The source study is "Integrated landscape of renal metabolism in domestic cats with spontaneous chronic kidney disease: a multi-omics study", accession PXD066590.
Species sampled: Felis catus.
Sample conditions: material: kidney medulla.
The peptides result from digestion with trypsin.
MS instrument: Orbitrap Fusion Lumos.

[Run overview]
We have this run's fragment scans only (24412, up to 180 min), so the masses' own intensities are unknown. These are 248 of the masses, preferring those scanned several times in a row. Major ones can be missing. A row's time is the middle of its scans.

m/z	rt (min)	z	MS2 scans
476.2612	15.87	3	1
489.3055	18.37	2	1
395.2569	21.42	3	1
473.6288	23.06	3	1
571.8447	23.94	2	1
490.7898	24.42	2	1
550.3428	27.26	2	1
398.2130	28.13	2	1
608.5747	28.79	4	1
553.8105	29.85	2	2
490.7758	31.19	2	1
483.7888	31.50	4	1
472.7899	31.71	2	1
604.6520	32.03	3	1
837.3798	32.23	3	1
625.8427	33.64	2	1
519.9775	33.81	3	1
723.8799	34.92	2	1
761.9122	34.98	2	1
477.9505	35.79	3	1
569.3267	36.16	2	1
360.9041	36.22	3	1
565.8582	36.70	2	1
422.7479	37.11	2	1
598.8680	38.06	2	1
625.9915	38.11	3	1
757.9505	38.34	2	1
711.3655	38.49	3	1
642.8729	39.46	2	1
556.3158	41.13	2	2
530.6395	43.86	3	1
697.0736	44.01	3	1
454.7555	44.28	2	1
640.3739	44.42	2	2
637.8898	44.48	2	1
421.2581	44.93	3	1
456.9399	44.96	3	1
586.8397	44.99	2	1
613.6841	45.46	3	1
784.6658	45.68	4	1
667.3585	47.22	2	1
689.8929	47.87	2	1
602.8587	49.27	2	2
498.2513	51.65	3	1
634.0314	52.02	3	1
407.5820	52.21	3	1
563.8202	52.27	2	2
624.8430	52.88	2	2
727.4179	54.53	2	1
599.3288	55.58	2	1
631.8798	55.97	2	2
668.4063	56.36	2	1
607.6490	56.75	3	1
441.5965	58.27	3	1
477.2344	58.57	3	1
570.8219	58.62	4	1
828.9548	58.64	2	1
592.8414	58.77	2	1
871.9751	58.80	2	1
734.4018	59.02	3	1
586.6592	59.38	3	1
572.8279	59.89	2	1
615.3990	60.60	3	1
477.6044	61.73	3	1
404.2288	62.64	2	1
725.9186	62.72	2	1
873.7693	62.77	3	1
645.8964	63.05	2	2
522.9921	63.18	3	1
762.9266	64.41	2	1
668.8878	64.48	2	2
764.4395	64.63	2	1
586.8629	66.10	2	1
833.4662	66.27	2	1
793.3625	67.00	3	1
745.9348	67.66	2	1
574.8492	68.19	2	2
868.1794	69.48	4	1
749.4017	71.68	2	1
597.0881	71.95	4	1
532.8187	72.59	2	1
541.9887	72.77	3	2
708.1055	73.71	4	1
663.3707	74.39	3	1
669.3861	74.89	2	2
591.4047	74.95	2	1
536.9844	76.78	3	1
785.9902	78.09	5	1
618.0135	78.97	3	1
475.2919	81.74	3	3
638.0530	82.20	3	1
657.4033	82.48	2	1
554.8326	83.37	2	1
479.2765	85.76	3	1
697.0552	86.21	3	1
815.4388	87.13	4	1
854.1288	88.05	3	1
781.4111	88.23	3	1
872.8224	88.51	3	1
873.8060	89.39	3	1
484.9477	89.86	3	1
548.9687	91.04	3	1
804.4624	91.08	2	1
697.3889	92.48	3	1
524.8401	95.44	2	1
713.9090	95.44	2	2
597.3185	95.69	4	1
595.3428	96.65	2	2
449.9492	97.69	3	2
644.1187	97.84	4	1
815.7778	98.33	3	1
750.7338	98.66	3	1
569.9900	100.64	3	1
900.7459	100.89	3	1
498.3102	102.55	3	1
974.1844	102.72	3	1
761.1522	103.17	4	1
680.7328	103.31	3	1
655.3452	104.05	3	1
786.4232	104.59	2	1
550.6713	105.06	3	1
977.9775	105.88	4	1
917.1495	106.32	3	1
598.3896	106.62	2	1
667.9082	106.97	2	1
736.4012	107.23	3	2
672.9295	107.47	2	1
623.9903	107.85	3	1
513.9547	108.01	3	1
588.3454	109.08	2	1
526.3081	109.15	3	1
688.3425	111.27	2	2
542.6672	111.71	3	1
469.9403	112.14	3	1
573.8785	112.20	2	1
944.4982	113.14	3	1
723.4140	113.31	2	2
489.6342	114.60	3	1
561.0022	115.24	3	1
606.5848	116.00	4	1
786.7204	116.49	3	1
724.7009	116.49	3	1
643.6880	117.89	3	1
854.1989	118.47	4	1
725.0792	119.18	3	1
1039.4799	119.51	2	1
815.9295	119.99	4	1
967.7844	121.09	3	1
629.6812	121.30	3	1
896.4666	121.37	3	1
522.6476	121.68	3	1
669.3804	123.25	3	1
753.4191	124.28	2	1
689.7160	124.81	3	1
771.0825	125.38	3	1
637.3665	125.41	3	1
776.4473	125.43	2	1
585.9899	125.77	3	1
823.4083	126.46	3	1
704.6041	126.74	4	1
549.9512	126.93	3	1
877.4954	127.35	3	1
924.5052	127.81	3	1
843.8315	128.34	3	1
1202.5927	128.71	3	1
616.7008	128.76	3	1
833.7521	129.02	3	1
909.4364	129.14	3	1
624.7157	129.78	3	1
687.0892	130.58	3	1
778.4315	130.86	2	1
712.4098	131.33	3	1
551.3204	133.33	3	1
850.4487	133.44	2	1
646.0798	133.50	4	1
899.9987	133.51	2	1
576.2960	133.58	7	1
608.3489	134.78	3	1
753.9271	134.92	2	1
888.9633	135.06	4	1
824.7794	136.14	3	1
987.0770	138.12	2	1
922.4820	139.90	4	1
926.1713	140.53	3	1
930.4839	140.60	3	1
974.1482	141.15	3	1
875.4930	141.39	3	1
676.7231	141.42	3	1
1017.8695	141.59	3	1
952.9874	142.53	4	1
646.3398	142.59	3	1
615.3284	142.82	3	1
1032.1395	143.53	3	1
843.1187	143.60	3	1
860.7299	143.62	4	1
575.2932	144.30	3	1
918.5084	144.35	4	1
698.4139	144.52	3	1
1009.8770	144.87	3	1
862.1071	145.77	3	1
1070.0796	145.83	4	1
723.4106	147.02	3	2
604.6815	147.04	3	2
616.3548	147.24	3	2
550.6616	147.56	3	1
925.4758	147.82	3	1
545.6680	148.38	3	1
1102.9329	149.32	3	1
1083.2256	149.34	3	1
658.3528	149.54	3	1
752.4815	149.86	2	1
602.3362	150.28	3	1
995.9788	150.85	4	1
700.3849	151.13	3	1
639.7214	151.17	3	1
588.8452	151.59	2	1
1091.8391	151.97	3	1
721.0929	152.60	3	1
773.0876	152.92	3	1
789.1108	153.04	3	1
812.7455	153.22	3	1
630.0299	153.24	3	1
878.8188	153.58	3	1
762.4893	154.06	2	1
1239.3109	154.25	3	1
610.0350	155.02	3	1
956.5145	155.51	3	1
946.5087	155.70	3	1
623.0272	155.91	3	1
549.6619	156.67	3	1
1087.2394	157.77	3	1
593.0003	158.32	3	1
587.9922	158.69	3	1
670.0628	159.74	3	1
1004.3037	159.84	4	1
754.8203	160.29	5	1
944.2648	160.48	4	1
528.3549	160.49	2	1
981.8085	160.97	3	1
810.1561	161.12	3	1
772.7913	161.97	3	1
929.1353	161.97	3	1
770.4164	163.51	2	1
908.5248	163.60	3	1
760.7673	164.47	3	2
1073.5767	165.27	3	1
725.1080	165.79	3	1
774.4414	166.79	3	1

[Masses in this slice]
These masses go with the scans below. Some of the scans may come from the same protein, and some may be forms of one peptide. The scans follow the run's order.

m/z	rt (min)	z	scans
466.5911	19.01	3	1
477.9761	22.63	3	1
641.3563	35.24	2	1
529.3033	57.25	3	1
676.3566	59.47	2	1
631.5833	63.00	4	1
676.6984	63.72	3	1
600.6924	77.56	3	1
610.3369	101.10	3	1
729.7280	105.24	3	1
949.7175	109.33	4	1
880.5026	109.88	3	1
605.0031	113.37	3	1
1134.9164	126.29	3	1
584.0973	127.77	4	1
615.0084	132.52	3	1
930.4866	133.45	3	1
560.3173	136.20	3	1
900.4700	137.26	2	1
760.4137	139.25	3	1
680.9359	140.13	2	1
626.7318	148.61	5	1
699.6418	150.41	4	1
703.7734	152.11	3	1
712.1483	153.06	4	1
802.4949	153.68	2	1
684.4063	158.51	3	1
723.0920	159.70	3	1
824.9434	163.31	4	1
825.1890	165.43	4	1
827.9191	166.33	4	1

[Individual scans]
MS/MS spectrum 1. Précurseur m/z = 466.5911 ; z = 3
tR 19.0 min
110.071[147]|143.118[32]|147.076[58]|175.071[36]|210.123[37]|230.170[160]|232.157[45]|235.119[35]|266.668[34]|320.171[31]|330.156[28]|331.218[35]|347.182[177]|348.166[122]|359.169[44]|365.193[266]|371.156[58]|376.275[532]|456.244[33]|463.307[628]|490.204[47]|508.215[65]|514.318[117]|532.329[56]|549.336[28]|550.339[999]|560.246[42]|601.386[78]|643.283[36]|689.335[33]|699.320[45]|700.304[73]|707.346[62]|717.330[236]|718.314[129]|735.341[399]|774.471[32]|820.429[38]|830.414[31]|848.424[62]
What each peak is: none made
Sequence: unknown

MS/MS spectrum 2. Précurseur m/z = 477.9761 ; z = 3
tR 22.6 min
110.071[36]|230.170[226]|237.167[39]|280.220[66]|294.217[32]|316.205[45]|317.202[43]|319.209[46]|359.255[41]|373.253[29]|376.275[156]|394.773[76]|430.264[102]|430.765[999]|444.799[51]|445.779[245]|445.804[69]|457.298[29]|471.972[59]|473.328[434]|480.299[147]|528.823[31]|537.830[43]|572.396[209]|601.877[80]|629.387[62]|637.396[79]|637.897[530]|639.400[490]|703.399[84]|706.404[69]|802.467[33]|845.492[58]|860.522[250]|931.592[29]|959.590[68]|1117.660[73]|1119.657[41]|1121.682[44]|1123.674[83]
What each peak is: 376.28 [y1+ +K(tmt)], 473.33 [y2+ +P], 237.17 [y2++], 572.40 [y3+ +V], 845.49 [y6+ +GTD], 294.22 [b1++ +(tmt)-K(tmt)], 373.25 [b3++ +GT], 860.52 [b4+ +D], 430.77 [b4++], 959.59 [b5+ +V], 480.30 [b5++], 528.82 [b6++ +P], 931.59 [a5+], 471.97 [precursor-H2O+++], 230.17 [intact tag]
Sequence: (tmt)-K(tmt)GTDVPK(tmt) (prob. 0.99)
Protein: Annexin (ANXA2, A0ABI8A2K9)

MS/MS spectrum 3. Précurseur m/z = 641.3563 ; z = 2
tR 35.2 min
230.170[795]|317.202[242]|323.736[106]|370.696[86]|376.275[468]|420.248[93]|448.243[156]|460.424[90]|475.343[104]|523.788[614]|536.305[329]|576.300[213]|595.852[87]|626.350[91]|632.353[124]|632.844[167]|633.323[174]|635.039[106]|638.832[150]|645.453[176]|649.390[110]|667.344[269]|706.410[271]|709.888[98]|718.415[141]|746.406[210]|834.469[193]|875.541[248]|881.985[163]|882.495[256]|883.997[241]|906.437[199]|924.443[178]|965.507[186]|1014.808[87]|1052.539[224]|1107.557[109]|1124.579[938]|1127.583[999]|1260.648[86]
What each peak is: 376.28 [y1+ +K(tmt)], 536.31 [y2+ +C(cam)], 834.47 [y5+ +AIN], 965.51 [y6+ +M], 317.20 [b1+ +(tmt)-S], 448.24 [b2+ +M], 746.41 [b5+ +AIN], 906.44 [b6+ +C(cam)], 633.32 [y3-NH3+], 420.25 [a2+], 718.42 [a5+], 632.84 [precursor-NH3++], 230.17 [intact tag]
Sequence: (tmt)-SMAINC(cam)K(tmt) (prob. 0.98)
Protein: Titin (TTN, A0ABI8A553)

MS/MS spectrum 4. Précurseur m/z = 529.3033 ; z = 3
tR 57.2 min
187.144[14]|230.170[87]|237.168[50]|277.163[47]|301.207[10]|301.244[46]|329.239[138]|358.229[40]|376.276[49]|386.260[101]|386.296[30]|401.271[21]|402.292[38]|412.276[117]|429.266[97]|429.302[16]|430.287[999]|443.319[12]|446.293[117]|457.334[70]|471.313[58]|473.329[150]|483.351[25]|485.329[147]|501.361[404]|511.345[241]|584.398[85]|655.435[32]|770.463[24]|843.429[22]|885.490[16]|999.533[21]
What each peak is: 376.28 [y1+ +K(tmt)], 473.33 [y2+ +P], 237.17 [y2++], 301.21 [b1+ +(tmt)-A], 358.23 [b2+ +G], 471.31 [b3+ +L], 584.40 [b4+ +L], 655.44 [b5+ +A], 770.46 [b6+ +D], 885.49 [b7+ +D], 999.53 [b9+ +GG], 443.32 [a3+], 230.17 [intact tag]
Sequence: (tmt)-AGLLADDGGNPK(tmt) (prob. 0.99)
Protein: FXYD domain-containing ion transport regulator (A0ABI8A4A6)

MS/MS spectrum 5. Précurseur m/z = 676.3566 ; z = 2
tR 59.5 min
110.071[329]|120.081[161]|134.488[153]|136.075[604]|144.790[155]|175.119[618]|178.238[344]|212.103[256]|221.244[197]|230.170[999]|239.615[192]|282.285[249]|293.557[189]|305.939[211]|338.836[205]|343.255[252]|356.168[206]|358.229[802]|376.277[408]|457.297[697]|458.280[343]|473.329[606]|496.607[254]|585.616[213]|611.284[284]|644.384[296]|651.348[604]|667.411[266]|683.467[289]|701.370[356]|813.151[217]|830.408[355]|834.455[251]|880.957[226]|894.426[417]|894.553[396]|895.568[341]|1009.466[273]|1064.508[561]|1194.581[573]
What each peak is: 175.12 [y1+ +R], 651.35 [y5+], 894.43 [y7+ +QD], 1009.47 [y8+ +D], 343.26 [b1+ +(tmt)-L], 458.28 [b2+ +D], 701.37 [b4+ +QD], 830.41 [b5+ +E], 1064.51 [b7+ +YA], 136.08 [Y immonium], 230.17 [intact tag]
Sequence: (tmt)-LDQDEYALR (prob. 0.99)
Protein: Trifunctional enzyme subunit beta, mitochondrial (HADHB, A0ABI7XL76)

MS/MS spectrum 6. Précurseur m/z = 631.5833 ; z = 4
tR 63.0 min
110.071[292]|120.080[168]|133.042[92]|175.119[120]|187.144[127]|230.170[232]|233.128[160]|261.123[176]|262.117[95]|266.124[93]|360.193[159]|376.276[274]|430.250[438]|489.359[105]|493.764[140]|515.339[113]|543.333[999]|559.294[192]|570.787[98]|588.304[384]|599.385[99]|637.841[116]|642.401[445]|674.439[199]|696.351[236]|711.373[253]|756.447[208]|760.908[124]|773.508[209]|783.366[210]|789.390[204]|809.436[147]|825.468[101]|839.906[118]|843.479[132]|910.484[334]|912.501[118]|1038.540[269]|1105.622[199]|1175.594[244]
What each peak is: 175.12 [y1+ +R], 559.29 [y5+], 696.35 [y6+ +H], 809.44 [y7+ +L], 910.48 [y8+ +T], 1038.54 [y9+ +Q], 1175.59 [y10+ +H], 588.30 [y10++], 637.84 [y11++ +V], 711.37 [y12++ +F], 760.91 [y13++ +V], 430.25 [b2+ +(tmt)-EA], 543.33 [b3+ +I], 642.40 [b4+ +V], 756.45 [b5+ +N], 843.48 [b6+ +S], 825.47 [b6-H2O+], 515.34 [a3+], 266.12 [internal HQ], 110.07 [H immonium], 120.08 [F immonium], 133.04 [C(cam) immonium], 230.17 [intact tag]
Sequence: (tmt)-EAIVNSC(cam)VFVHQTLHQANAR (prob. 0.99)
Protein: AAA+ ATPase domain-containing protein (DYNC1H1, A0ABI7XU61)

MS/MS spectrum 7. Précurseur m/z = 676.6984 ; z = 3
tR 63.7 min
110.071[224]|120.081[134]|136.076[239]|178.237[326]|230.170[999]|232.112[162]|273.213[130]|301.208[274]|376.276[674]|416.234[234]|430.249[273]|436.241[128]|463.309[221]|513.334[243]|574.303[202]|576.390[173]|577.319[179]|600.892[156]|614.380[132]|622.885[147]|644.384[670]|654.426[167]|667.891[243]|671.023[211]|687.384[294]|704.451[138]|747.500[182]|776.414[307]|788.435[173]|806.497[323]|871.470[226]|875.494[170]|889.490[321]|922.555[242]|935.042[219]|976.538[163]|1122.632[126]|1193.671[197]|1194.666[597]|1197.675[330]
What each peak is: 376.28 [y1+ +K(tmt)], 513.33 [y2+ +H], 614.38 [y3+ +T], 875.49 [y5+ +FN], 976.54 [y6+ +T], 574.30 [b4+], 687.38 [b5+ +I], 788.44 [b6+ +T], 889.49 [b7+ +T], 871.47 [b7-H2O+], 671.02 [precursor-NH3+++], 110.07 [H immonium], 120.08 [F immonium], 136.08 [Y immonium], 230.17 [intact tag]
Sequence: (tmt)-GAESITTYTFNTHK(tmt) (prob. 0.98)
Protein: CENP-V/GFA domain-containing protein (A0ABI7ZC45)

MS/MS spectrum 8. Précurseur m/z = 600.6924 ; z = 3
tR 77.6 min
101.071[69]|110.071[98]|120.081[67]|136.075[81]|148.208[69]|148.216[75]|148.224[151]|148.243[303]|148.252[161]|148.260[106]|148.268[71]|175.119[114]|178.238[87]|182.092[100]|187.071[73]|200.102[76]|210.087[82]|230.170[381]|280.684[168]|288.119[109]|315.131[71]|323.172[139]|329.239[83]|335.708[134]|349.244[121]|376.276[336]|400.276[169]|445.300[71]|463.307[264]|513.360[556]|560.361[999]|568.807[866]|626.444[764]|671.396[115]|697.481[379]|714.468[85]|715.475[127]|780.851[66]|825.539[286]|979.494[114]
What each peak is: 376.28 [y1+ +K(tmt)], 463.31 [y2+ +S], 560.36 [y3+ +P], 280.68 [y3++], 329.24 [b1+ +(tmt)-V], 400.28 [b2+ +A], 513.36 [b3+ +L], 626.44 [b4+ +I], 697.48 [b5+ +A], 825.54 [b6+ +Q], 445.30 [y2-H2O+], 671.40 [y4-NH3+], 335.71 [y4-H2O++], 187.07 [internal GE], 200.10 [internal AQ], 288.12 [internal TGE], 315.13 [internal GEQ], 101.07 [Q immonium], 230.17 [intact tag]
Sequence: (tmt)-VALIAQTGEQPSK(tmt) (prob. 0.99)
Protein: Transglutaminase-like domain-containing protein (EPB42, A0ABI7ZGA9)

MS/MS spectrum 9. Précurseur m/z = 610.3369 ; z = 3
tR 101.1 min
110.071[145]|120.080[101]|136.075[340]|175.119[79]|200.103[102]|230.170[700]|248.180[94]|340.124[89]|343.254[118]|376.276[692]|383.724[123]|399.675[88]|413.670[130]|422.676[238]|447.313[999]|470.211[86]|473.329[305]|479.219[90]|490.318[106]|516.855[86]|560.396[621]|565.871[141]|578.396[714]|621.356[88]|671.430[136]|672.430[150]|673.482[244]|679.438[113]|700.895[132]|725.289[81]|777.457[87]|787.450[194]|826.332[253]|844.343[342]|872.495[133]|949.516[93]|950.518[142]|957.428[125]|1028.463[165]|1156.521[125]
What each peak is: 376.28 [y1+ +K(tmt)], 447.31 [y2+ +A], 560.40 [y3+ +L], 673.48 [y4+ +L], 340.12 [b3+ +SHD], 844.34 [b8+], 422.68 [b8++], 957.43 [b9+ +L], 479.22 [b9++], 1028.46 [b10+ +A], 1156.52 [b11+ +Q], 725.29 [b7-H2O+], 826.33 [b8-H2O+], 413.67 [b8-H2O++], 470.21 [b9-H2O++], 200.10 [internal AQ], 110.07 [H immonium], 230.17 [intact tag]
Sequence: SHDTTSNTLAQLLAK(tmt) (prob. 0.99)
Protein: Caveolae associated protein 3 (CAVIN3, A0ABI7YX38)

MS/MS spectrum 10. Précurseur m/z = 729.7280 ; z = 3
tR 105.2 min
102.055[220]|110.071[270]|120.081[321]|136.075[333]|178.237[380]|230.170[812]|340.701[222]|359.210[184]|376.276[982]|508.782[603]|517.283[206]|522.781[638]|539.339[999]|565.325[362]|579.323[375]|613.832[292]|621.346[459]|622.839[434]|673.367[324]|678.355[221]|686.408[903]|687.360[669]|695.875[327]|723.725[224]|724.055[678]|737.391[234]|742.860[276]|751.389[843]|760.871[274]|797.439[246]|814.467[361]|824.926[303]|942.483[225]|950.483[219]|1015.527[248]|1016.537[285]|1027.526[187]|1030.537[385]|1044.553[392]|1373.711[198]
What each peak is: 376.28 [y1+ +K(tmt)], 539.34 [y2+ +Y], 686.41 [y3+ +F], 814.47 [y4+ +Q], 1030.54 [y6+ +SE], 1044.55 [b7+], 522.78 [b7++], 579.32 [b8++ +L], 622.84 [b9++ +S], 1373.71 [b10+ +E], 687.36 [b10++], 751.39 [b11++ +Q], 824.93 [b12++ +F], 797.44 [y4-NH3+], 1027.53 [b7-NH3+], 613.83 [b9-H2O++], 678.36 [b10-H2O++], 723.73 [precursor-H2O+++], 724.06 [precursor-NH3+++], 102.06 [E immonium], 120.08 [F immonium], 136.08 [Y immonium], 230.17 [intact tag]
Sequence: (tmt)-TREELGELSEQFYK(tmt) (prob. 0.99)
Protein: Lon protease homolog 2, peroxisomal (LONP2, A0ABI7W5S6)

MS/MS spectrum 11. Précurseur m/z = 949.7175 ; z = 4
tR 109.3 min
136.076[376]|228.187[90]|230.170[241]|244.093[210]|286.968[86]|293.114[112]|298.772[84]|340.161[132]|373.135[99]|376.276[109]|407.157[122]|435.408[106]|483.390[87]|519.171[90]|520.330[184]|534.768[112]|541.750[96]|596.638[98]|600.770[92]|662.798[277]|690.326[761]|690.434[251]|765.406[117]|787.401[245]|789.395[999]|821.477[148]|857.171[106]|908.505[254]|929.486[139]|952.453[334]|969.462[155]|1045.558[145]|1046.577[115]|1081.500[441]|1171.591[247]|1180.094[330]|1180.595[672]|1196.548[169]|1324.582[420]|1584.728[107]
What each peak is: 376.28 [y1+ +K(tmt)], 520.33 [y3+ +GS], 690.43 [y5+ +GL], 821.48 [y6+ +M], 908.51 [y7+ +S], 1045.56 [y8+ +H], 1180.09 [y20++], 690.33 [b5+], 789.40 [b6+ +V], 952.45 [b7+ +Y], 1081.50 [b8+ +E], 1324.58 [b10+ +NE], 1171.59 [y20-NH3++], 244.09 [internal EN], 293.11 [internal YE], 340.16 [internal PGGQ], 373.14 [internal ENE], 407.16 [internal YEN], 136.08 [Y immonium], 230.17 [intact tag], 1180.60 [y20++ iso1]
Sequence: (tmt)-SGNSDVYENEIPGGQYTNLHFQAHSMGLGSK(tmt) (prob. 0.90)
Protein: pyruvate carboxylase (PC, A0ABI8ASF2)

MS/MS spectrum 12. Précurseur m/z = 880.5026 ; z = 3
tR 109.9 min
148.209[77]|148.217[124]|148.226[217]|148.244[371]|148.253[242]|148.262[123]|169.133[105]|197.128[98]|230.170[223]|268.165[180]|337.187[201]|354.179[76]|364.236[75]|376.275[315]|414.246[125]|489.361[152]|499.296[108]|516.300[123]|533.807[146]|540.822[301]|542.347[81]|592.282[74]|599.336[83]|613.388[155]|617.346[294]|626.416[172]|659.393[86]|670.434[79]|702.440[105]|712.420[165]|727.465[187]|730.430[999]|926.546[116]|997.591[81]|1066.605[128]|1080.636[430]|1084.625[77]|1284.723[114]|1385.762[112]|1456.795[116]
What each peak is: 376.28 [y1+ +K(tmt)], 489.36 [y2+ +L], 626.42 [y3+ +H], 727.47 [y4+ +T], 364.24 [y4++], 1080.64 [y8+], 540.82 [y8++], 1284.72 [y10+ +GF], 1385.76 [y11+ +T], 1456.80 [y12+ +A], 516.30 [b4+], 617.35 [b5+ +T], 730.43 [b6+ +I], 926.55 [b8+ +PV], 997.59 [b9+ +A], 1084.63 [b10+ +S], 599.34 [b5-H2O+], 712.42 [b6-H2O+], 1066.61 [b10-H2O+], 169.13 [internal PV-CO], 197.13 [internal PV], 268.17 [internal PVA], 354.18 [internal PAGQ], 592.28 [internal PAGQTH], 230.17 [intact tag]
Sequence: (tmt)-AAGSTIPVASVATGFPAGQTHLK(tmt) (prob. 0.99)
Protein: deoxyribose-phosphate aldolase (DERA, A0ABI7Z4I7)

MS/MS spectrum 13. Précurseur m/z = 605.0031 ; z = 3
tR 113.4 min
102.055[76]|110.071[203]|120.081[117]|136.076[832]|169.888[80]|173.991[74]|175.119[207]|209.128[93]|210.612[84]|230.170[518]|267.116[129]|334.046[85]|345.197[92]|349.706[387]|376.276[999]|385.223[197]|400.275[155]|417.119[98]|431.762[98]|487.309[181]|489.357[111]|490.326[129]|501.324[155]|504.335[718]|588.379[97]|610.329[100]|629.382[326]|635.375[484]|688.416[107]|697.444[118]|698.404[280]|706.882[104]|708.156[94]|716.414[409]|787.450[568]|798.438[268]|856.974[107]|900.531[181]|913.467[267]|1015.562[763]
What each peak is: 376.28 [y1+ +K(tmt)], 504.34 [y2+ +Q], 635.38 [y3+ +M], 798.44 [y4+ +Y], 913.47 [y5+ +D], 400.28 [b2+ +(tmt)-GI], 501.32 [b3+ +T], 629.38 [b4+ +Q], 716.41 [b5+ +S], 787.45 [b6+ +A], 900.53 [b7+ +L], 1015.56 [b8+ +D], 487.31 [y2-NH3+], 698.40 [b5-H2O+], 688.42 [a5+], 136.08 [Y immonium], 230.17 [intact tag]
Sequence: (tmt)-GITQSALDYMQK(tmt) (prob. 0.99)
Protein: UBR-type domain-containing protein (UBR4, A0ABI7ZK53)

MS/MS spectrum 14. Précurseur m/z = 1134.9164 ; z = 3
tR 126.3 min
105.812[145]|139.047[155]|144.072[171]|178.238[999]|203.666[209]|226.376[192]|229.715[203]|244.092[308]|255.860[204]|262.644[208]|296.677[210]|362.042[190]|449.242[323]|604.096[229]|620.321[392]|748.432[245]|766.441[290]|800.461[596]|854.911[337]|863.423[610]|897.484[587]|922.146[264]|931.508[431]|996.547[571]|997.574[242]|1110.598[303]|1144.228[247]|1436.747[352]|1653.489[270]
What each peak is: 800.46 [y7+], 931.51 [y8+ +M], 1436.75 [y13+], 766.44 [b5+], 897.48 [b6+ +M], 449.24 [b6++], 996.55 [b7+ +V], 1110.60 [b8+ +N], 620.32 [b9++ +E], 863.42 [b14++], 748.43 [b5-H2O+], 854.91 [b14-NH3++], 244.09 [internal NE]
Sequence: (tmt)-HQGTIMVNEEGTQAAAVTTVGFMPLSTQVR (prob. 0.90)
Protein: Serpin domain-containing protein (SERPIND1, A0ABI8AET7)

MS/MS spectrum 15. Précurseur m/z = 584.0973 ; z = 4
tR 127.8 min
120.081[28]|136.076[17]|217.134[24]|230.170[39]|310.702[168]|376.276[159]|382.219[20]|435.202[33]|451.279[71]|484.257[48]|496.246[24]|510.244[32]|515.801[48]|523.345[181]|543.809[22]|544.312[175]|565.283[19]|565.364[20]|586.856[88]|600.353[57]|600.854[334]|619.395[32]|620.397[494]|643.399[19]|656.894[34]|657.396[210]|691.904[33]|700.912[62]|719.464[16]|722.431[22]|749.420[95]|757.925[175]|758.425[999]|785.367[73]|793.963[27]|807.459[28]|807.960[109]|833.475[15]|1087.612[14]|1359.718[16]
What each peak is: 376.28 [y1+ +K(tmt)], 523.35 [y2+ +F], 620.40 [y3+ +P], 310.70 [y3++], 719.46 [y4+ +V], 451.28 [b4++], 515.80 [b5++ +E], 1087.61 [b6+ +G], 544.31 [b6++], 600.85 [b7++ +L], 657.40 [b8++ +L], 700.91 [b9++ +S], 758.43 [b10++ +D], 807.96 [b11++ +V], 691.90 [b9-H2O++], 749.42 [b10-H2O++], 120.08 [F immonium], 230.17 [intact tag]
Sequence: (tmt)-K(tmt)AQDEGLLSDVVPFK(tmt) (prob. 0.99)
Protein: Trifunctional enzyme subunit beta, mitochondrial (HADHB, A0ABI7XL76)

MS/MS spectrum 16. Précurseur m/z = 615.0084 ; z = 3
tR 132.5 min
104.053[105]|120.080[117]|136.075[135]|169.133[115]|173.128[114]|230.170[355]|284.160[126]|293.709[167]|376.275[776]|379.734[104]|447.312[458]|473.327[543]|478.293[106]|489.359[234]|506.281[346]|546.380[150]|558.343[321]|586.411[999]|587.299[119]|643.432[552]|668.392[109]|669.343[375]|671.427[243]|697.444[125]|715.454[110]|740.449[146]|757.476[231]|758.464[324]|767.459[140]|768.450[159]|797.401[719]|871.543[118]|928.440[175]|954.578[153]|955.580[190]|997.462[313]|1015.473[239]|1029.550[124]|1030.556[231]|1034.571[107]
What each peak is: 376.28 [y1+ +K(tmt)], 489.36 [y2+ +I], 586.41 [y3+ +P], 293.71 [y3++], 715.45 [y4+ +E], 506.28 [b2+ +(tmt)-FE], 669.34 [b3+ +Y], 797.40 [b4+ +Q], 928.44 [b5+ +M], 1015.47 [b6+ +S], 697.44 [y4-H2O+], 997.46 [b6-H2O+], 104.05 [M immonium], 120.08 [F immonium], 136.08 [Y immonium], 230.17 [intact tag]
Sequence: (tmt)-FEYQMSLEPIK(tmt) (prob. 0.99)
Protein: VWFA domain-containing protein (ITGA1, A0ABI7XSL0)
Probable co-eluting peptide: (tmt)-SQIISLTLNPVAK(tmt), charge 3, m/z 614.72; its peaks: 447.31 [y2+], 546.38 [y3+], 558.34 [b3+], 643.43 [y4+], 671.43 [b4+], 757.48 [y5+], 758.46 [b5+], 871.54 [b6+]

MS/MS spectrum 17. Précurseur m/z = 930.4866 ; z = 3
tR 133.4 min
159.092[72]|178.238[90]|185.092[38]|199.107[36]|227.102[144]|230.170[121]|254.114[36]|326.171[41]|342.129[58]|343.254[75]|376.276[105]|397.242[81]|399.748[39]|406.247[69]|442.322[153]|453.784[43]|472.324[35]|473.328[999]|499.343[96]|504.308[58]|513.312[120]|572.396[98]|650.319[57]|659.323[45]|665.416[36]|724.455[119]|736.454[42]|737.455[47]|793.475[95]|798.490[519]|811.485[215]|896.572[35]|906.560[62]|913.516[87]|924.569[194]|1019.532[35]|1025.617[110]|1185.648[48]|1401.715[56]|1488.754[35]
What each peak is: 376.28 [y1+ +K(tmt)], 473.33 [y2+ +P], 572.40 [y3+ +V], 798.49 [y5+ +PE], 399.75 [y5++], 913.52 [y6+ +D], 343.25 [b1+ +(tmt)-L], 442.32 [b2+ +V], 499.34 [b3+ +G], 724.46 [b5+ +PQ], 811.49 [b6+ +S], 924.57 [b7+ +I], 1025.62 [b8+ +T], 1185.65 [b9+ +C(cam)], 1401.72 [b11+ +SE], 1488.75 [b12+ +S], 793.48 [b6-H2O+], 906.56 [b7-H2O+], 896.57 [a7+], 199.11 [internal PE-CO], 227.10 [internal PE], 326.17 [internal PEV], 342.13 [internal DPE], 159.09 [W immonium], 230.17 [intact tag]
Sequence: (tmt)-LVGPQSITC(cam)SESTTWDPEVPK(tmt) (prob. 0.99)
Protein: Sushi domain-containing protein (A0ABI7W889)

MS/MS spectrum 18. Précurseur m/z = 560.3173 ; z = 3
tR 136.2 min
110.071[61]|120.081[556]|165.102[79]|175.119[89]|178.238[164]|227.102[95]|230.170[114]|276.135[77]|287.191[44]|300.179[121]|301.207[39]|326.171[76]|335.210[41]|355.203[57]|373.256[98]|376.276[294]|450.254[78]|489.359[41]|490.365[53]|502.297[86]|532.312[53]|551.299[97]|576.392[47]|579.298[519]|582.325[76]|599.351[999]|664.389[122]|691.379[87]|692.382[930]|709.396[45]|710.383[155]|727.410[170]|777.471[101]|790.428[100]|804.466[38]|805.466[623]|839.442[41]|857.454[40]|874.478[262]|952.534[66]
What each peak is: 175.12 [y1+ +R], 373.26 [y3+ +VV], 502.30 [y4+ +E], 599.35 [y5+ +P], 300.18 [y5++], 727.41 [y6+ +Q], 874.48 [y7+ +F], 287.19 [b1+ +(tmt)-G], 450.25 [b2+ +Y], 579.30 [b3+ +E], 692.38 [b4+ +L], 805.47 [b5+ +L], 952.53 [b6+ +F], 582.33 [y5-NH3+], 709.40 [y6-H2O+], 710.38 [y6-NH3+], 355.20 [y6-H2O++], 857.45 [y7-NH3+], 551.30 [a3+], 664.39 [a4+], 777.47 [a5+], 227.10 [internal PE], 276.14 [internal FQ], 326.17 [internal PEV], 120.08 [F immonium], 230.17 [intact tag]
Sequence: (tmt)-GYELLFQPEVVR (prob. 0.99)
Protein: Catenin delta 1 (CTNND1, A0ABI8A073)

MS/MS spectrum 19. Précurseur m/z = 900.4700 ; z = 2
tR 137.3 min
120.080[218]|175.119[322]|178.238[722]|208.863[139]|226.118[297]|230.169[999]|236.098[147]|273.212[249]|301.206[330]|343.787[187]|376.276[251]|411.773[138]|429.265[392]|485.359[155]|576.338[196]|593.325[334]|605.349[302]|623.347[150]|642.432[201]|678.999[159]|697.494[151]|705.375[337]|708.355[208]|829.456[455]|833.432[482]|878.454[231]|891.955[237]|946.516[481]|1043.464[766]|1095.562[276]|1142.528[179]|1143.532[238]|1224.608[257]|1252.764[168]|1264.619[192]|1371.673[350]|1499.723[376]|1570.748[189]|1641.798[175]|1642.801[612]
What each peak is: 175.12 [y1+ +R], 623.35 [y5+], 1095.56 [y9+], 1224.61 [y10+ +E], 1371.67 [y11+ +F], 1499.72 [y12+ +Q], 301.21 [b1+ +(tmt)-A], 429.27 [b2+ +Q], 576.34 [b3+ +F], 705.38 [b4+ +E], 833.43 [b5+ +Q], 946.52 [b6+ +L], 1264.62 [b9+ +C(cam)AS], 273.21 [a1+], 891.96 [precursor-NH3++], 120.08 [F immonium], 230.17 [intact tag]
Sequence: (tmt)-AQFEQLC(cam)ASLFTR (prob. 0.99)
Protein: Heat shock protein family A (Hsp70) member 4 like (HSPA4L, A0ABI7XGG8)

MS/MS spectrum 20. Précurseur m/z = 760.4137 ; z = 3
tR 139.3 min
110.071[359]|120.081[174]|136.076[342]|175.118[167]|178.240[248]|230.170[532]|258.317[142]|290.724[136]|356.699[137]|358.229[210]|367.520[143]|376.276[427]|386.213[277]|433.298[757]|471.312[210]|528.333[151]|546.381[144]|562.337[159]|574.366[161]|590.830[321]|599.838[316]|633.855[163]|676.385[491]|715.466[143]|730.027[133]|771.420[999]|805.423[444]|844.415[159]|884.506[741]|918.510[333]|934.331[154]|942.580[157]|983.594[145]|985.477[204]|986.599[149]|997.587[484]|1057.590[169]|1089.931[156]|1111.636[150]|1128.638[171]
What each peak is: 376.28 [y1+ +K(tmt)], 433.30 [y2+ +G], 562.34 [y3+ +E], 676.39 [y4+ +N], 805.42 [y5+ +E], 918.51 [y6+ +I], 358.23 [b1+ +(tmt)-Q], 471.31 [b2+ +L], 528.33 [b3+ +G], 771.42 [b5+ +QD], 884.51 [b6+ +L], 997.59 [b7+ +L], 1111.64 [b8+ +N], 136.08 [Y immonium], 230.17 [intact tag]
Sequence: (tmt)-QLGQDLLNSYIENEGK(tmt) (prob. 0.99)
Protein: Heat shock protein family A (Hsp70) member 4 like (HSPA4L, A0ABI7XGG8)

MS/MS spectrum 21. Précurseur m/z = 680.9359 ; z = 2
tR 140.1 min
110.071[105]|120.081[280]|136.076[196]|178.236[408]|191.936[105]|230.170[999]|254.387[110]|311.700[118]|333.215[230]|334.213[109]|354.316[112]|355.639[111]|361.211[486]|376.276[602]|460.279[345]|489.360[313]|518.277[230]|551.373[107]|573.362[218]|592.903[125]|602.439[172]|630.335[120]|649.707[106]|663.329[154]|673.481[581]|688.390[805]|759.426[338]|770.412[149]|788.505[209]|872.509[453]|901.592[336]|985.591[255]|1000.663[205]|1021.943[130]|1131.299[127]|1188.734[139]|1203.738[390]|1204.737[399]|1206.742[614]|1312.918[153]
What each peak is: 376.28 [y1+ +K(tmt)], 489.36 [y2+ +L], 788.51 [y5+ +EVA], 901.59 [y6+ +L], 1000.66 [y7+ +V], 361.21 [b1+ +(tmt)-M], 460.28 [b2+ +V], 573.36 [b3+ +L], 872.51 [b6+ +EVA], 985.59 [b7+ +L], 333.22 [a1+], 230.17 [intact tag]
Sequence: (tmt)-MVLEVALK(tmt) (prob. 0.95)
Protein: FA complementation group L (FANCL, A0ABI7VQZ9)

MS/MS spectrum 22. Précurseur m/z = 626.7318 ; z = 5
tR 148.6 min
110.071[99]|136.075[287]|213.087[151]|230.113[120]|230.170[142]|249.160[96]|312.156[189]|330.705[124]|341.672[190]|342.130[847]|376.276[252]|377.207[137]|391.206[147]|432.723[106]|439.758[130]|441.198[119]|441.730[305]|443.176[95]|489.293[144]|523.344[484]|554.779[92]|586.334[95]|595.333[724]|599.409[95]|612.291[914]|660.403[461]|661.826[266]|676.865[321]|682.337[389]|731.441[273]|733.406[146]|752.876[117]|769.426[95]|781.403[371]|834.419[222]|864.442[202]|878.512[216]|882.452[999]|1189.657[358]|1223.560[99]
What each peak is: 376.28 [y1+ +K(tmt)], 523.34 [y2+ +F], 660.40 [y3+ +H], 330.71 [y3++], 731.44 [y4+ +A], 878.51 [y5+ +F], 439.76 [y5++], 489.29 [y6++ +V], 1189.66 [y8+ +PD], 595.33 [y8++], 676.87 [y9++ +Y], 733.41 [y10++ +I], 682.34 [b4+], 341.67 [b4++], 781.40 [b5+ +V], 391.21 [b5++], 882.45 [b6+ +T], 441.73 [b6++], 554.78 [b8++ +PE], 612.29 [b9++ +D], 661.83 [b10++ +V], 864.44 [b6-H2O+], 432.72 [b6-H2O++], 752.88 [b12-H2O++], 213.09 [internal PD], 230.11 [internal SAA], 312.16 [internal PDV], 342.13 [internal PED], 441.20 [internal PEDV], 443.18 [internal TPED], 110.07 [H immonium], 136.08 [Y immonium], 230.17 [intact tag]
Sequence: (tmt)-HGEEVTPEDVLSAAIYPDVFAHFK(tmt) (prob. 0.99)
Protein: pyruvate carboxylase (PC, A0ABI8ASF2)

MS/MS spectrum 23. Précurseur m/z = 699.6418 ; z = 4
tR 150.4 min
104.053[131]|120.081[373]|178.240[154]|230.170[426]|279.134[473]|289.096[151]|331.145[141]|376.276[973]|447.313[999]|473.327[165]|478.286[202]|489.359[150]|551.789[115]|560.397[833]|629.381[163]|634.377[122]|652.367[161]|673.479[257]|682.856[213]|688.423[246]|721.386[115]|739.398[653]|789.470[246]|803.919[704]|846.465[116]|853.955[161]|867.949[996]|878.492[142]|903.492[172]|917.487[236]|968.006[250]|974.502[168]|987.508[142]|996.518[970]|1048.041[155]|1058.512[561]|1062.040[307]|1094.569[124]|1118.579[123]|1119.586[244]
What each peak is: 376.28 [y1+ +K(tmt)], 447.31 [y2+ +A], 560.40 [y3+ +L], 673.48 [y4+ +L], 682.86 [b9++], 739.40 [b10++ +I], 803.92 [b11++ +E], 867.95 [b12++ +Q], 917.49 [b13++ +V], 968.01 [b14++ +T], 996.52 [b15++ +G], 1062.04 [b16++ +M], 1118.58 [b17++ +L], 987.51 [b15-H2O++], 104.05 [M immonium], 120.08 [F immonium], 230.17 [intact tag]
Sequence: (tmt)-YLEEERPFAIEQVTGMLLAK(tmt) (prob. 0.99)
Protein: Heat shock protein family A (Hsp70) member 4 like (HSPA4L, A0ABI7XGG8)

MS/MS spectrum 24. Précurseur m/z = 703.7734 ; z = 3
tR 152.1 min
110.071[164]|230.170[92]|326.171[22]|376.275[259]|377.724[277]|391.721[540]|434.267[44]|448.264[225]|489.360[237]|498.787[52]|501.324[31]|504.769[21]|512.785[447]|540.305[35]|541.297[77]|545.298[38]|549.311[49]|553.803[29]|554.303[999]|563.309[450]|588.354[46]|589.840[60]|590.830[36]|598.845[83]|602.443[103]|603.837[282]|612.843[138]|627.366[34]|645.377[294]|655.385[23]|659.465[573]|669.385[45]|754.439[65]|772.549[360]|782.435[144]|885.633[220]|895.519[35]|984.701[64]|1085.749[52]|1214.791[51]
What each peak is: 376.28 [y1+ +K(tmt)], 489.36 [y2+ +L], 602.44 [y3+ +L], 659.47 [y4+ +G], 772.55 [y5+ +L], 885.63 [y6+ +I], 984.70 [y7+ +V], 1085.75 [y8+ +T], 1214.79 [y9+ +E], 501.32 [b3+ +(tmt)-SAL], 588.35 [b4+ +S], 645.38 [b5+ +G], 782.44 [b6+ +H], 391.72 [b6++], 895.52 [b7+ +L], 448.26 [b7++], 512.79 [b8++ +E], 563.31 [b9++ +T], 612.84 [b10++ +V], 669.39 [b11++ +I], 754.44 [b13++ +LG], 627.37 [b5-H2O+], 554.30 [b9-H2O++], 603.84 [b10-H2O++], 110.07 [H immonium], 230.17 [intact tag]
Sequence: (tmt)-SALSGHLETVILGLLK(tmt) (prob. 0.99)
Protein: Annexin (ANXA2, A0ABI8A2K9)

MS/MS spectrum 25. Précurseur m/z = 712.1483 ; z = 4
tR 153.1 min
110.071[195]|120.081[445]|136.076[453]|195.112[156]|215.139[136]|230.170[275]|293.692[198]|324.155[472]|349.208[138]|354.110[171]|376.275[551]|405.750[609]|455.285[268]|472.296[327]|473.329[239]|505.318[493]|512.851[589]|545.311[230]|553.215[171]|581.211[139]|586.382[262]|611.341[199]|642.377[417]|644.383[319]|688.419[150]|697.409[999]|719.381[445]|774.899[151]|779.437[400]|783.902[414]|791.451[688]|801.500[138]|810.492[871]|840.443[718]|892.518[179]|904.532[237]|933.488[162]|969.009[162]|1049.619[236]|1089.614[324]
What each peak is: 376.28 [y1+ +K(tmt)], 505.32 [y2+ +E], 642.38 [y3+ +H], 779.44 [y4+ +H], 892.52 [y5+ +L], 611.34 [y8++ +SEI], 719.38 [y10++ +SE], 783.90 [y11++ +E], 840.44 [y12++ +I], 933.49 [y14++ +SV], 969.01 [y15++ +A], 472.30 [b2+ +(tmt)-EL], 697.41 [b4+ +PQ], 810.49 [b5+ +L], 774.90 [y11-H2O++], 1049.62 [b8-H2O+], 110.07 [H immonium], 230.17 [intact tag]
Sequence: (tmt)-ELPQLVASVIESESEILHHEK(tmt) (prob. 0.99)
Protein: UBR-type domain-containing protein (UBR4, A0ABI7ZK53)

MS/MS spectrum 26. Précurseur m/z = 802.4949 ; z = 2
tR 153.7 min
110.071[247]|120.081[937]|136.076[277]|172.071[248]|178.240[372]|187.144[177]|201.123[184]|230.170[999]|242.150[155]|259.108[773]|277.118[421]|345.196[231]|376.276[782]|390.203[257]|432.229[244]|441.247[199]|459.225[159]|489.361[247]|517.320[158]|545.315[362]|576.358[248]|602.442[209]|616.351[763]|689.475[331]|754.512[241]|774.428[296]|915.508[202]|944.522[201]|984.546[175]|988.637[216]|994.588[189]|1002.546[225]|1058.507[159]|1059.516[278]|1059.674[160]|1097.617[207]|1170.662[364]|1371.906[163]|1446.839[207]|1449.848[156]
What each peak is: 376.28 [y1+ +K(tmt)], 489.36 [y2+ +I], 602.44 [y3+ +L], 689.48 [y4+ +S], 988.64 [y6+ +WL], 1059.67 [y7+ +A], 345.20 [b1+ +(tmt)-D], 432.23 [b2+ +S], 545.32 [b3+ +L], 616.35 [b4+ +A], 915.51 [b6+ +WL], 1002.55 [b7+ +S], 984.55 [b7-H2O+], 1097.62 [b8-H2O+], 517.32 [a3+], 230.17 [intact tag]
Sequence: (tmt)-DSLAWLSLIK(tmt) (prob. 0.99)
Protein: deoxyribose-phosphate aldolase (DERA, A0ABI7Z4I7)

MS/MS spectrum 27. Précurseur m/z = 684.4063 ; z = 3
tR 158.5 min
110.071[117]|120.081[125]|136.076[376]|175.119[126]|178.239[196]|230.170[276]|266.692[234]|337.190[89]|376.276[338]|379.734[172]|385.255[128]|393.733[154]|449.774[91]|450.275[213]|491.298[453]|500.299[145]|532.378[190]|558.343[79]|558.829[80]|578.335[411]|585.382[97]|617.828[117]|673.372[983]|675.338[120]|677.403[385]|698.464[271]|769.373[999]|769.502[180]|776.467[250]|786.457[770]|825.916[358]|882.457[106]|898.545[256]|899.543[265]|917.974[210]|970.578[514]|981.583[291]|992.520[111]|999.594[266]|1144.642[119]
What each peak is: 376.28 [y1+ +K(tmt)], 491.30 [y2+ +D], 578.34 [y3+ +S], 677.40 [y4+ +V], 776.47 [y5+ +V], 585.38 [b3+ +(tmt)-ILE], 698.46 [b4+ +I], 769.50 [b5+ +A], 898.55 [b6+ +E], 999.59 [b7+ +T], 379.73 [y5-H2O++], 981.58 [b7-H2O+], 1144.64 [b8-H2O+], 136.08 [Y immonium], 230.17 [intact tag], 899.54 [b6+ iso1]
Sequence: (tmt)-ILEIAETYLVVSDK(tmt) (prob. 0.99)
Protein: Tubulin-specific chaperone D (TBCD, A0ABI7WK70)

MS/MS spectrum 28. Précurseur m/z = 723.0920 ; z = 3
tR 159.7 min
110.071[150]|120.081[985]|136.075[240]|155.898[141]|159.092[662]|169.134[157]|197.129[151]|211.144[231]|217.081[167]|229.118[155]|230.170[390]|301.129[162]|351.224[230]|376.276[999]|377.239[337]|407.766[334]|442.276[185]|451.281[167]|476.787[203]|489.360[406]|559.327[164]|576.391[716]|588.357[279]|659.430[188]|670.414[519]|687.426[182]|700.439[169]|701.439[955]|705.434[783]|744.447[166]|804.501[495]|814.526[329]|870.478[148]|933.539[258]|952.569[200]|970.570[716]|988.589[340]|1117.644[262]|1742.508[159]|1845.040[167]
What each peak is: 376.28 [y1+ +K(tmt)], 489.36 [y2+ +I], 576.39 [y3+ +S], 705.43 [y4+ +E], 804.50 [y5+ +V], 933.54 [y6+ +E], 588.36 [b4+], 701.44 [b5+ +L], 814.53 [b6+ +L], 988.59 [b8+ +SS], 687.43 [y4-H2O+], 970.57 [b8-H2O+], 1117.64 [b9-H2O+], 217.08 [internal ES], 229.12 [internal VE], 120.08 [F immonium], 230.17 [intact tag]
Sequence: (tmt)-SLTGLLSSFVEVESIK(tmt) (prob. 0.99)
Protein: UBR-type domain-containing protein (UBR4, A0ABI7ZK53)

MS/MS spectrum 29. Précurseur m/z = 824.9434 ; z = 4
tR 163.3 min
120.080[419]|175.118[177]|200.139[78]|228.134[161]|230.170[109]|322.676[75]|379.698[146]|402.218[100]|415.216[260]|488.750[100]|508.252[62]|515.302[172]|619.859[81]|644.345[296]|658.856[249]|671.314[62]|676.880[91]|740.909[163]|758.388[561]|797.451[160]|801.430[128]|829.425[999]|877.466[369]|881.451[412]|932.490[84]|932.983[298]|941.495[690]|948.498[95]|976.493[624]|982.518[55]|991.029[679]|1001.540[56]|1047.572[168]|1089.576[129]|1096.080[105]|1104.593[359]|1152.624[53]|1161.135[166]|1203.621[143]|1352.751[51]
What each peak is: 175.12 [y1+ +R], 508.25 [y4+ +FAD], 671.31 [y5+ +Y], 881.45 [y7+ +PL], 619.86 [y8++ +K(tmt)], 1352.75 [y9+ +N], 676.88 [y9++], 740.91 [y10++ +Q], 797.45 [y11++ +I], 877.47 [y12++ +C(cam)], 941.50 [y13++ +Q], 991.03 [y14++ +V], 1047.57 [y15++ +L], 1104.59 [y16++ +N], 1161.14 [y17++ +L], 402.22 [b2+ +(tmt)-GD], 515.30 [b3+ +L], 644.35 [b4+ +E], 758.39 [b5+ +N], 829.43 [b6+ +A], 976.49 [b7+ +F], 1089.58 [b8+ +L], 1203.62 [b9+ +N], 932.49 [y13-H2O++], 932.98 [y13-NH3++], 982.52 [y14-NH3++], 1096.08 [y16-NH3++], 1152.62 [y17-NH3++], 801.43 [a6+], 948.50 [a7+], 200.14 [internal LN-CO], 228.13 [internal LN], 120.08 [F immonium], 230.17 [intact tag]
Sequence: (tmt)-GDLENAFLNLVQC(cam)IQNK(tmt)PLYFADR (prob. 0.99)
Protein: Annexin (ANXA2, A0ABI8A2K9)

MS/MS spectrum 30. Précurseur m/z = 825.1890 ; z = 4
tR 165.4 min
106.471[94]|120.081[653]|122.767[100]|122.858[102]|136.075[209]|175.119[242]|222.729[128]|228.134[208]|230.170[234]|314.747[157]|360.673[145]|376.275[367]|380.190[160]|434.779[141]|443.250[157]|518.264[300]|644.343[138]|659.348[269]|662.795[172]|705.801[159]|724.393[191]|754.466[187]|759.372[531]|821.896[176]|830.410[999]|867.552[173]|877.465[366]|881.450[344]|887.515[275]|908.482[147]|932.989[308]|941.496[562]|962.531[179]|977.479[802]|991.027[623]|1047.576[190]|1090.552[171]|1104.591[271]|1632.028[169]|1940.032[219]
Against scan 29, this peptide measures about 0.98 Da heavier. Recurring here: scan 29's b4+, y1+, y7+, y12++, y13++, y14++, y15++ and y16++. Shifted by that mass: scan 29's b5+ to 759.37, b6+ to 830.41, b7+ to 977.48, b8+ to 1090.55.
What each peak is: 175.12 [y1+ +R], 881.45 [y7+], 877.47 [y12++], 941.50 [y13++ +Q], 991.03 [y14++ +V], 1047.58 [y15++ +L], 1104.59 [y16++ +N], 644.34 [b4+], 759.37 [b5+ +N(deam)], 830.41 [b6+ +A], 977.48 [b7+ +F], 1090.55 [b8+ +L], 932.99 [y13-NH3++], 228.13 [internal LN], 120.08 [F immonium], 136.08 [Y immonium], 230.17 [intact tag]
Sequence: (tmt)-GDLEN(deam)AFLNLVQC(cam)IQNK(tmt)PLYFADR (prob. 0.90)
Protein: Annexin (ANXA2, A0ABI8A2K9)

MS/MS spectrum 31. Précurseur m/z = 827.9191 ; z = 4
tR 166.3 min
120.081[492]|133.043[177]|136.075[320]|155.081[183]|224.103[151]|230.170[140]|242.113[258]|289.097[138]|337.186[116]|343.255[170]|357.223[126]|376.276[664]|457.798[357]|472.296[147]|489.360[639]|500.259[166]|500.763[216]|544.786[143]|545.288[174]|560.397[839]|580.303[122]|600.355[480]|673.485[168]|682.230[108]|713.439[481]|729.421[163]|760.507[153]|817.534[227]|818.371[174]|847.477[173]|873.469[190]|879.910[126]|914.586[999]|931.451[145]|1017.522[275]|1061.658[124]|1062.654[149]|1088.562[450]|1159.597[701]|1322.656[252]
What each peak is: 376.28 [y1+ +K(tmt)], 489.36 [y2+ +L], 560.40 [y3+ +A], 673.49 [y4+ +I], 760.51 [y5+ +S], 817.53 [y6+ +G], 914.59 [y7+ +P], 457.80 [y7++], 1061.66 [y8+ +F], 343.26 [b1+ +(tmt)-I], 472.30 [b2+ +E], 600.36 [b3+ +Q], 713.44 [b4+ +L], 873.47 [b5+ +C(cam)], 1017.52 [b7+ +SG], 1088.56 [b8+ +A], 1159.60 [b9+ +A], 1322.66 [b10+ +Y], 155.08 [internal PG], 224.10 [internal PGS-H2O], 242.11 [internal PGS], 289.10 [internal C(cam)Q], 120.08 [F immonium], 133.04 [C(cam) immonium], 136.08 [Y immonium], 230.17 [intact tag], 1062.65 [y8+ iso1]
Sequence: (tmt)-IEQLC(cam)SGAAYC(cam)QFMDMLFPGSIALK(tmt) (prob. 0.99)
Protein: End-binding protein 1 (MAPRE1, A0ABI7ZAR0)

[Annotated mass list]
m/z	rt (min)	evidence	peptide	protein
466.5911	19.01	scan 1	unassigned	-
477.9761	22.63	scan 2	(tmt)-K(tmt)GTDVPK(tmt)	ANXA2
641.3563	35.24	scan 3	(tmt)-SMAINC(cam)K(tmt)	TTN
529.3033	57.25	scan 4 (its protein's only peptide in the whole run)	(tmt)-AGLLADDGGNPK(tmt)	FXYD domain-containing ion transport regulator (A0ABI8A4A6) (rests on one peptide)
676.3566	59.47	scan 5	(tmt)-LDQDEYALR	HADHB
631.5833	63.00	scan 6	(tmt)-EAIVNSC(cam)VFVHQTLHQANAR	DYNC1H1
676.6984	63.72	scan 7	(tmt)-GAESITTYTFNTHK(tmt)	CENP-V/GFA domain-containing protein (A0ABI7ZC45)
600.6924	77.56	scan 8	(tmt)-VALIAQTGEQPSK(tmt)	EPB42
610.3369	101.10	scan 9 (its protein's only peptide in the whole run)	SHDTTSNTLAQLLAK(tmt)	CAVIN3 (rests on one peptide)
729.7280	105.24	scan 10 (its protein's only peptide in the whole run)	(tmt)-TREELGELSEQFYK(tmt)	LONP2 (rests on one peptide)
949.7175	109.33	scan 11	(tmt)-SGNSDVYENEIPGGQYTNLHFQAHSMGLGSK(tmt)	pyruvate carboxylase (A0ABI8ASF2)
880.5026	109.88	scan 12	(tmt)-AAGSTIPVASVATGFPAGQTHLK(tmt)	DERA
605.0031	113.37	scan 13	(tmt)-GITQSALDYMQK(tmt)	UBR4
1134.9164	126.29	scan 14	(tmt)-HQGTIMVNEEGTQAAAVTTVGFMPLSTQVR	SERPIND1
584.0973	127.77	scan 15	(tmt)-K(tmt)AQDEGLLSDVVPFK(tmt)	HADHB
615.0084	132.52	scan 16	(tmt)-FEYQMSLEPIK(tmt)	ITGA1
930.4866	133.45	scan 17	(tmt)-LVGPQSITC(cam)SESTTWDPEVPK(tmt)	Sushi domain-containing protein (A0ABI7W889)
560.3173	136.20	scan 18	(tmt)-GYELLFQPEVVR	CTNND1
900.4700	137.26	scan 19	(tmt)-AQFEQLC(cam)ASLFTR	HSPA4L
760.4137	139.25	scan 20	(tmt)-QLGQDLLNSYIENEGK(tmt)	HSPA4L
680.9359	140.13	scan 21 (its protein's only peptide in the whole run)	(tmt)-MVLEVALK(tmt)	FANCL (rests on one peptide)
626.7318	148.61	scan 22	(tmt)-HGEEVTPEDVLSAAIYPDVFAHFK(tmt)	pyruvate carboxylase (A0ABI8ASF2)
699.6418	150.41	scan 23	(tmt)-YLEEERPFAIEQVTGMLLAK(tmt)	HSPA4L
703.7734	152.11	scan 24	(tmt)-SALSGHLETVILGLLK(tmt)	ANXA2
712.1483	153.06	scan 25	(tmt)-ELPQLVASVIESESEILHHEK(tmt)	UBR4
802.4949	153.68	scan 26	(tmt)-DSLAWLSLIK(tmt)	DERA
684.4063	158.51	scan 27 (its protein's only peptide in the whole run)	(tmt)-ILEIAETYLVVSDK(tmt)	TBCD (rests on one peptide)
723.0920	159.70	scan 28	(tmt)-SLTGLLSSFVEVESIK(tmt)	UBR4
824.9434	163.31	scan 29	(tmt)-GDLENAFLNLVQC(cam)IQNK(tmt)PLYFADR	ANXA2
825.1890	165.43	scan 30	(tmt)-GDLEN(deam)AFLNLVQC(cam)IQNK(tmt)PLYFADR	ANXA2
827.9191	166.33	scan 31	(tmt)-IEQLC(cam)SGAAYC(cam)QFMDMLFPGSIALK(tmt)	MAPRE1

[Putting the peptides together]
- Scans 2, 24, 29 and 30: 3 peptides of Annexin (ANXA2, A0ABI8A2K9). These scans cover residues 97-112, 214-220 and 258-281 of its 347 residues.
- Scans 5 and 15: 2 peptides of Trifunctional enzyme subunit beta, mitochondrial (HADHB, A0ABI7XL76). These scans cover residues 274-282 and 289-303 of its 509 residues.
- Scans 11 and 22: 2 peptides of pyruvate carboxylase (PC, A0ABI8ASF2). These scans cover residues 921-951 and 1063-1086 of its 1243 residues.
- Scans 12 and 26: 2 peptides of deoxyribose-phosphate aldolase (DERA, A0ABI7Z4I7). These scans cover residues 201-223 and 350-359 of its 404 residues.
- Scans 13, 25 and 28: 3 peptides of UBR-type domain-containing protein (UBR4, A0ABI7ZK53). These scans cover residues 148-168, 4349-4364 and 4795-4806 of its 5292 residues.
- Scans 19, 20 and 23: 3 peptides of Heat shock protein family A (Hsp70) member 4 like (HSPA4L, A0ABI7XGG8). These scans cover residues 235-254, 434-446 and 722-737 of its 970 residues.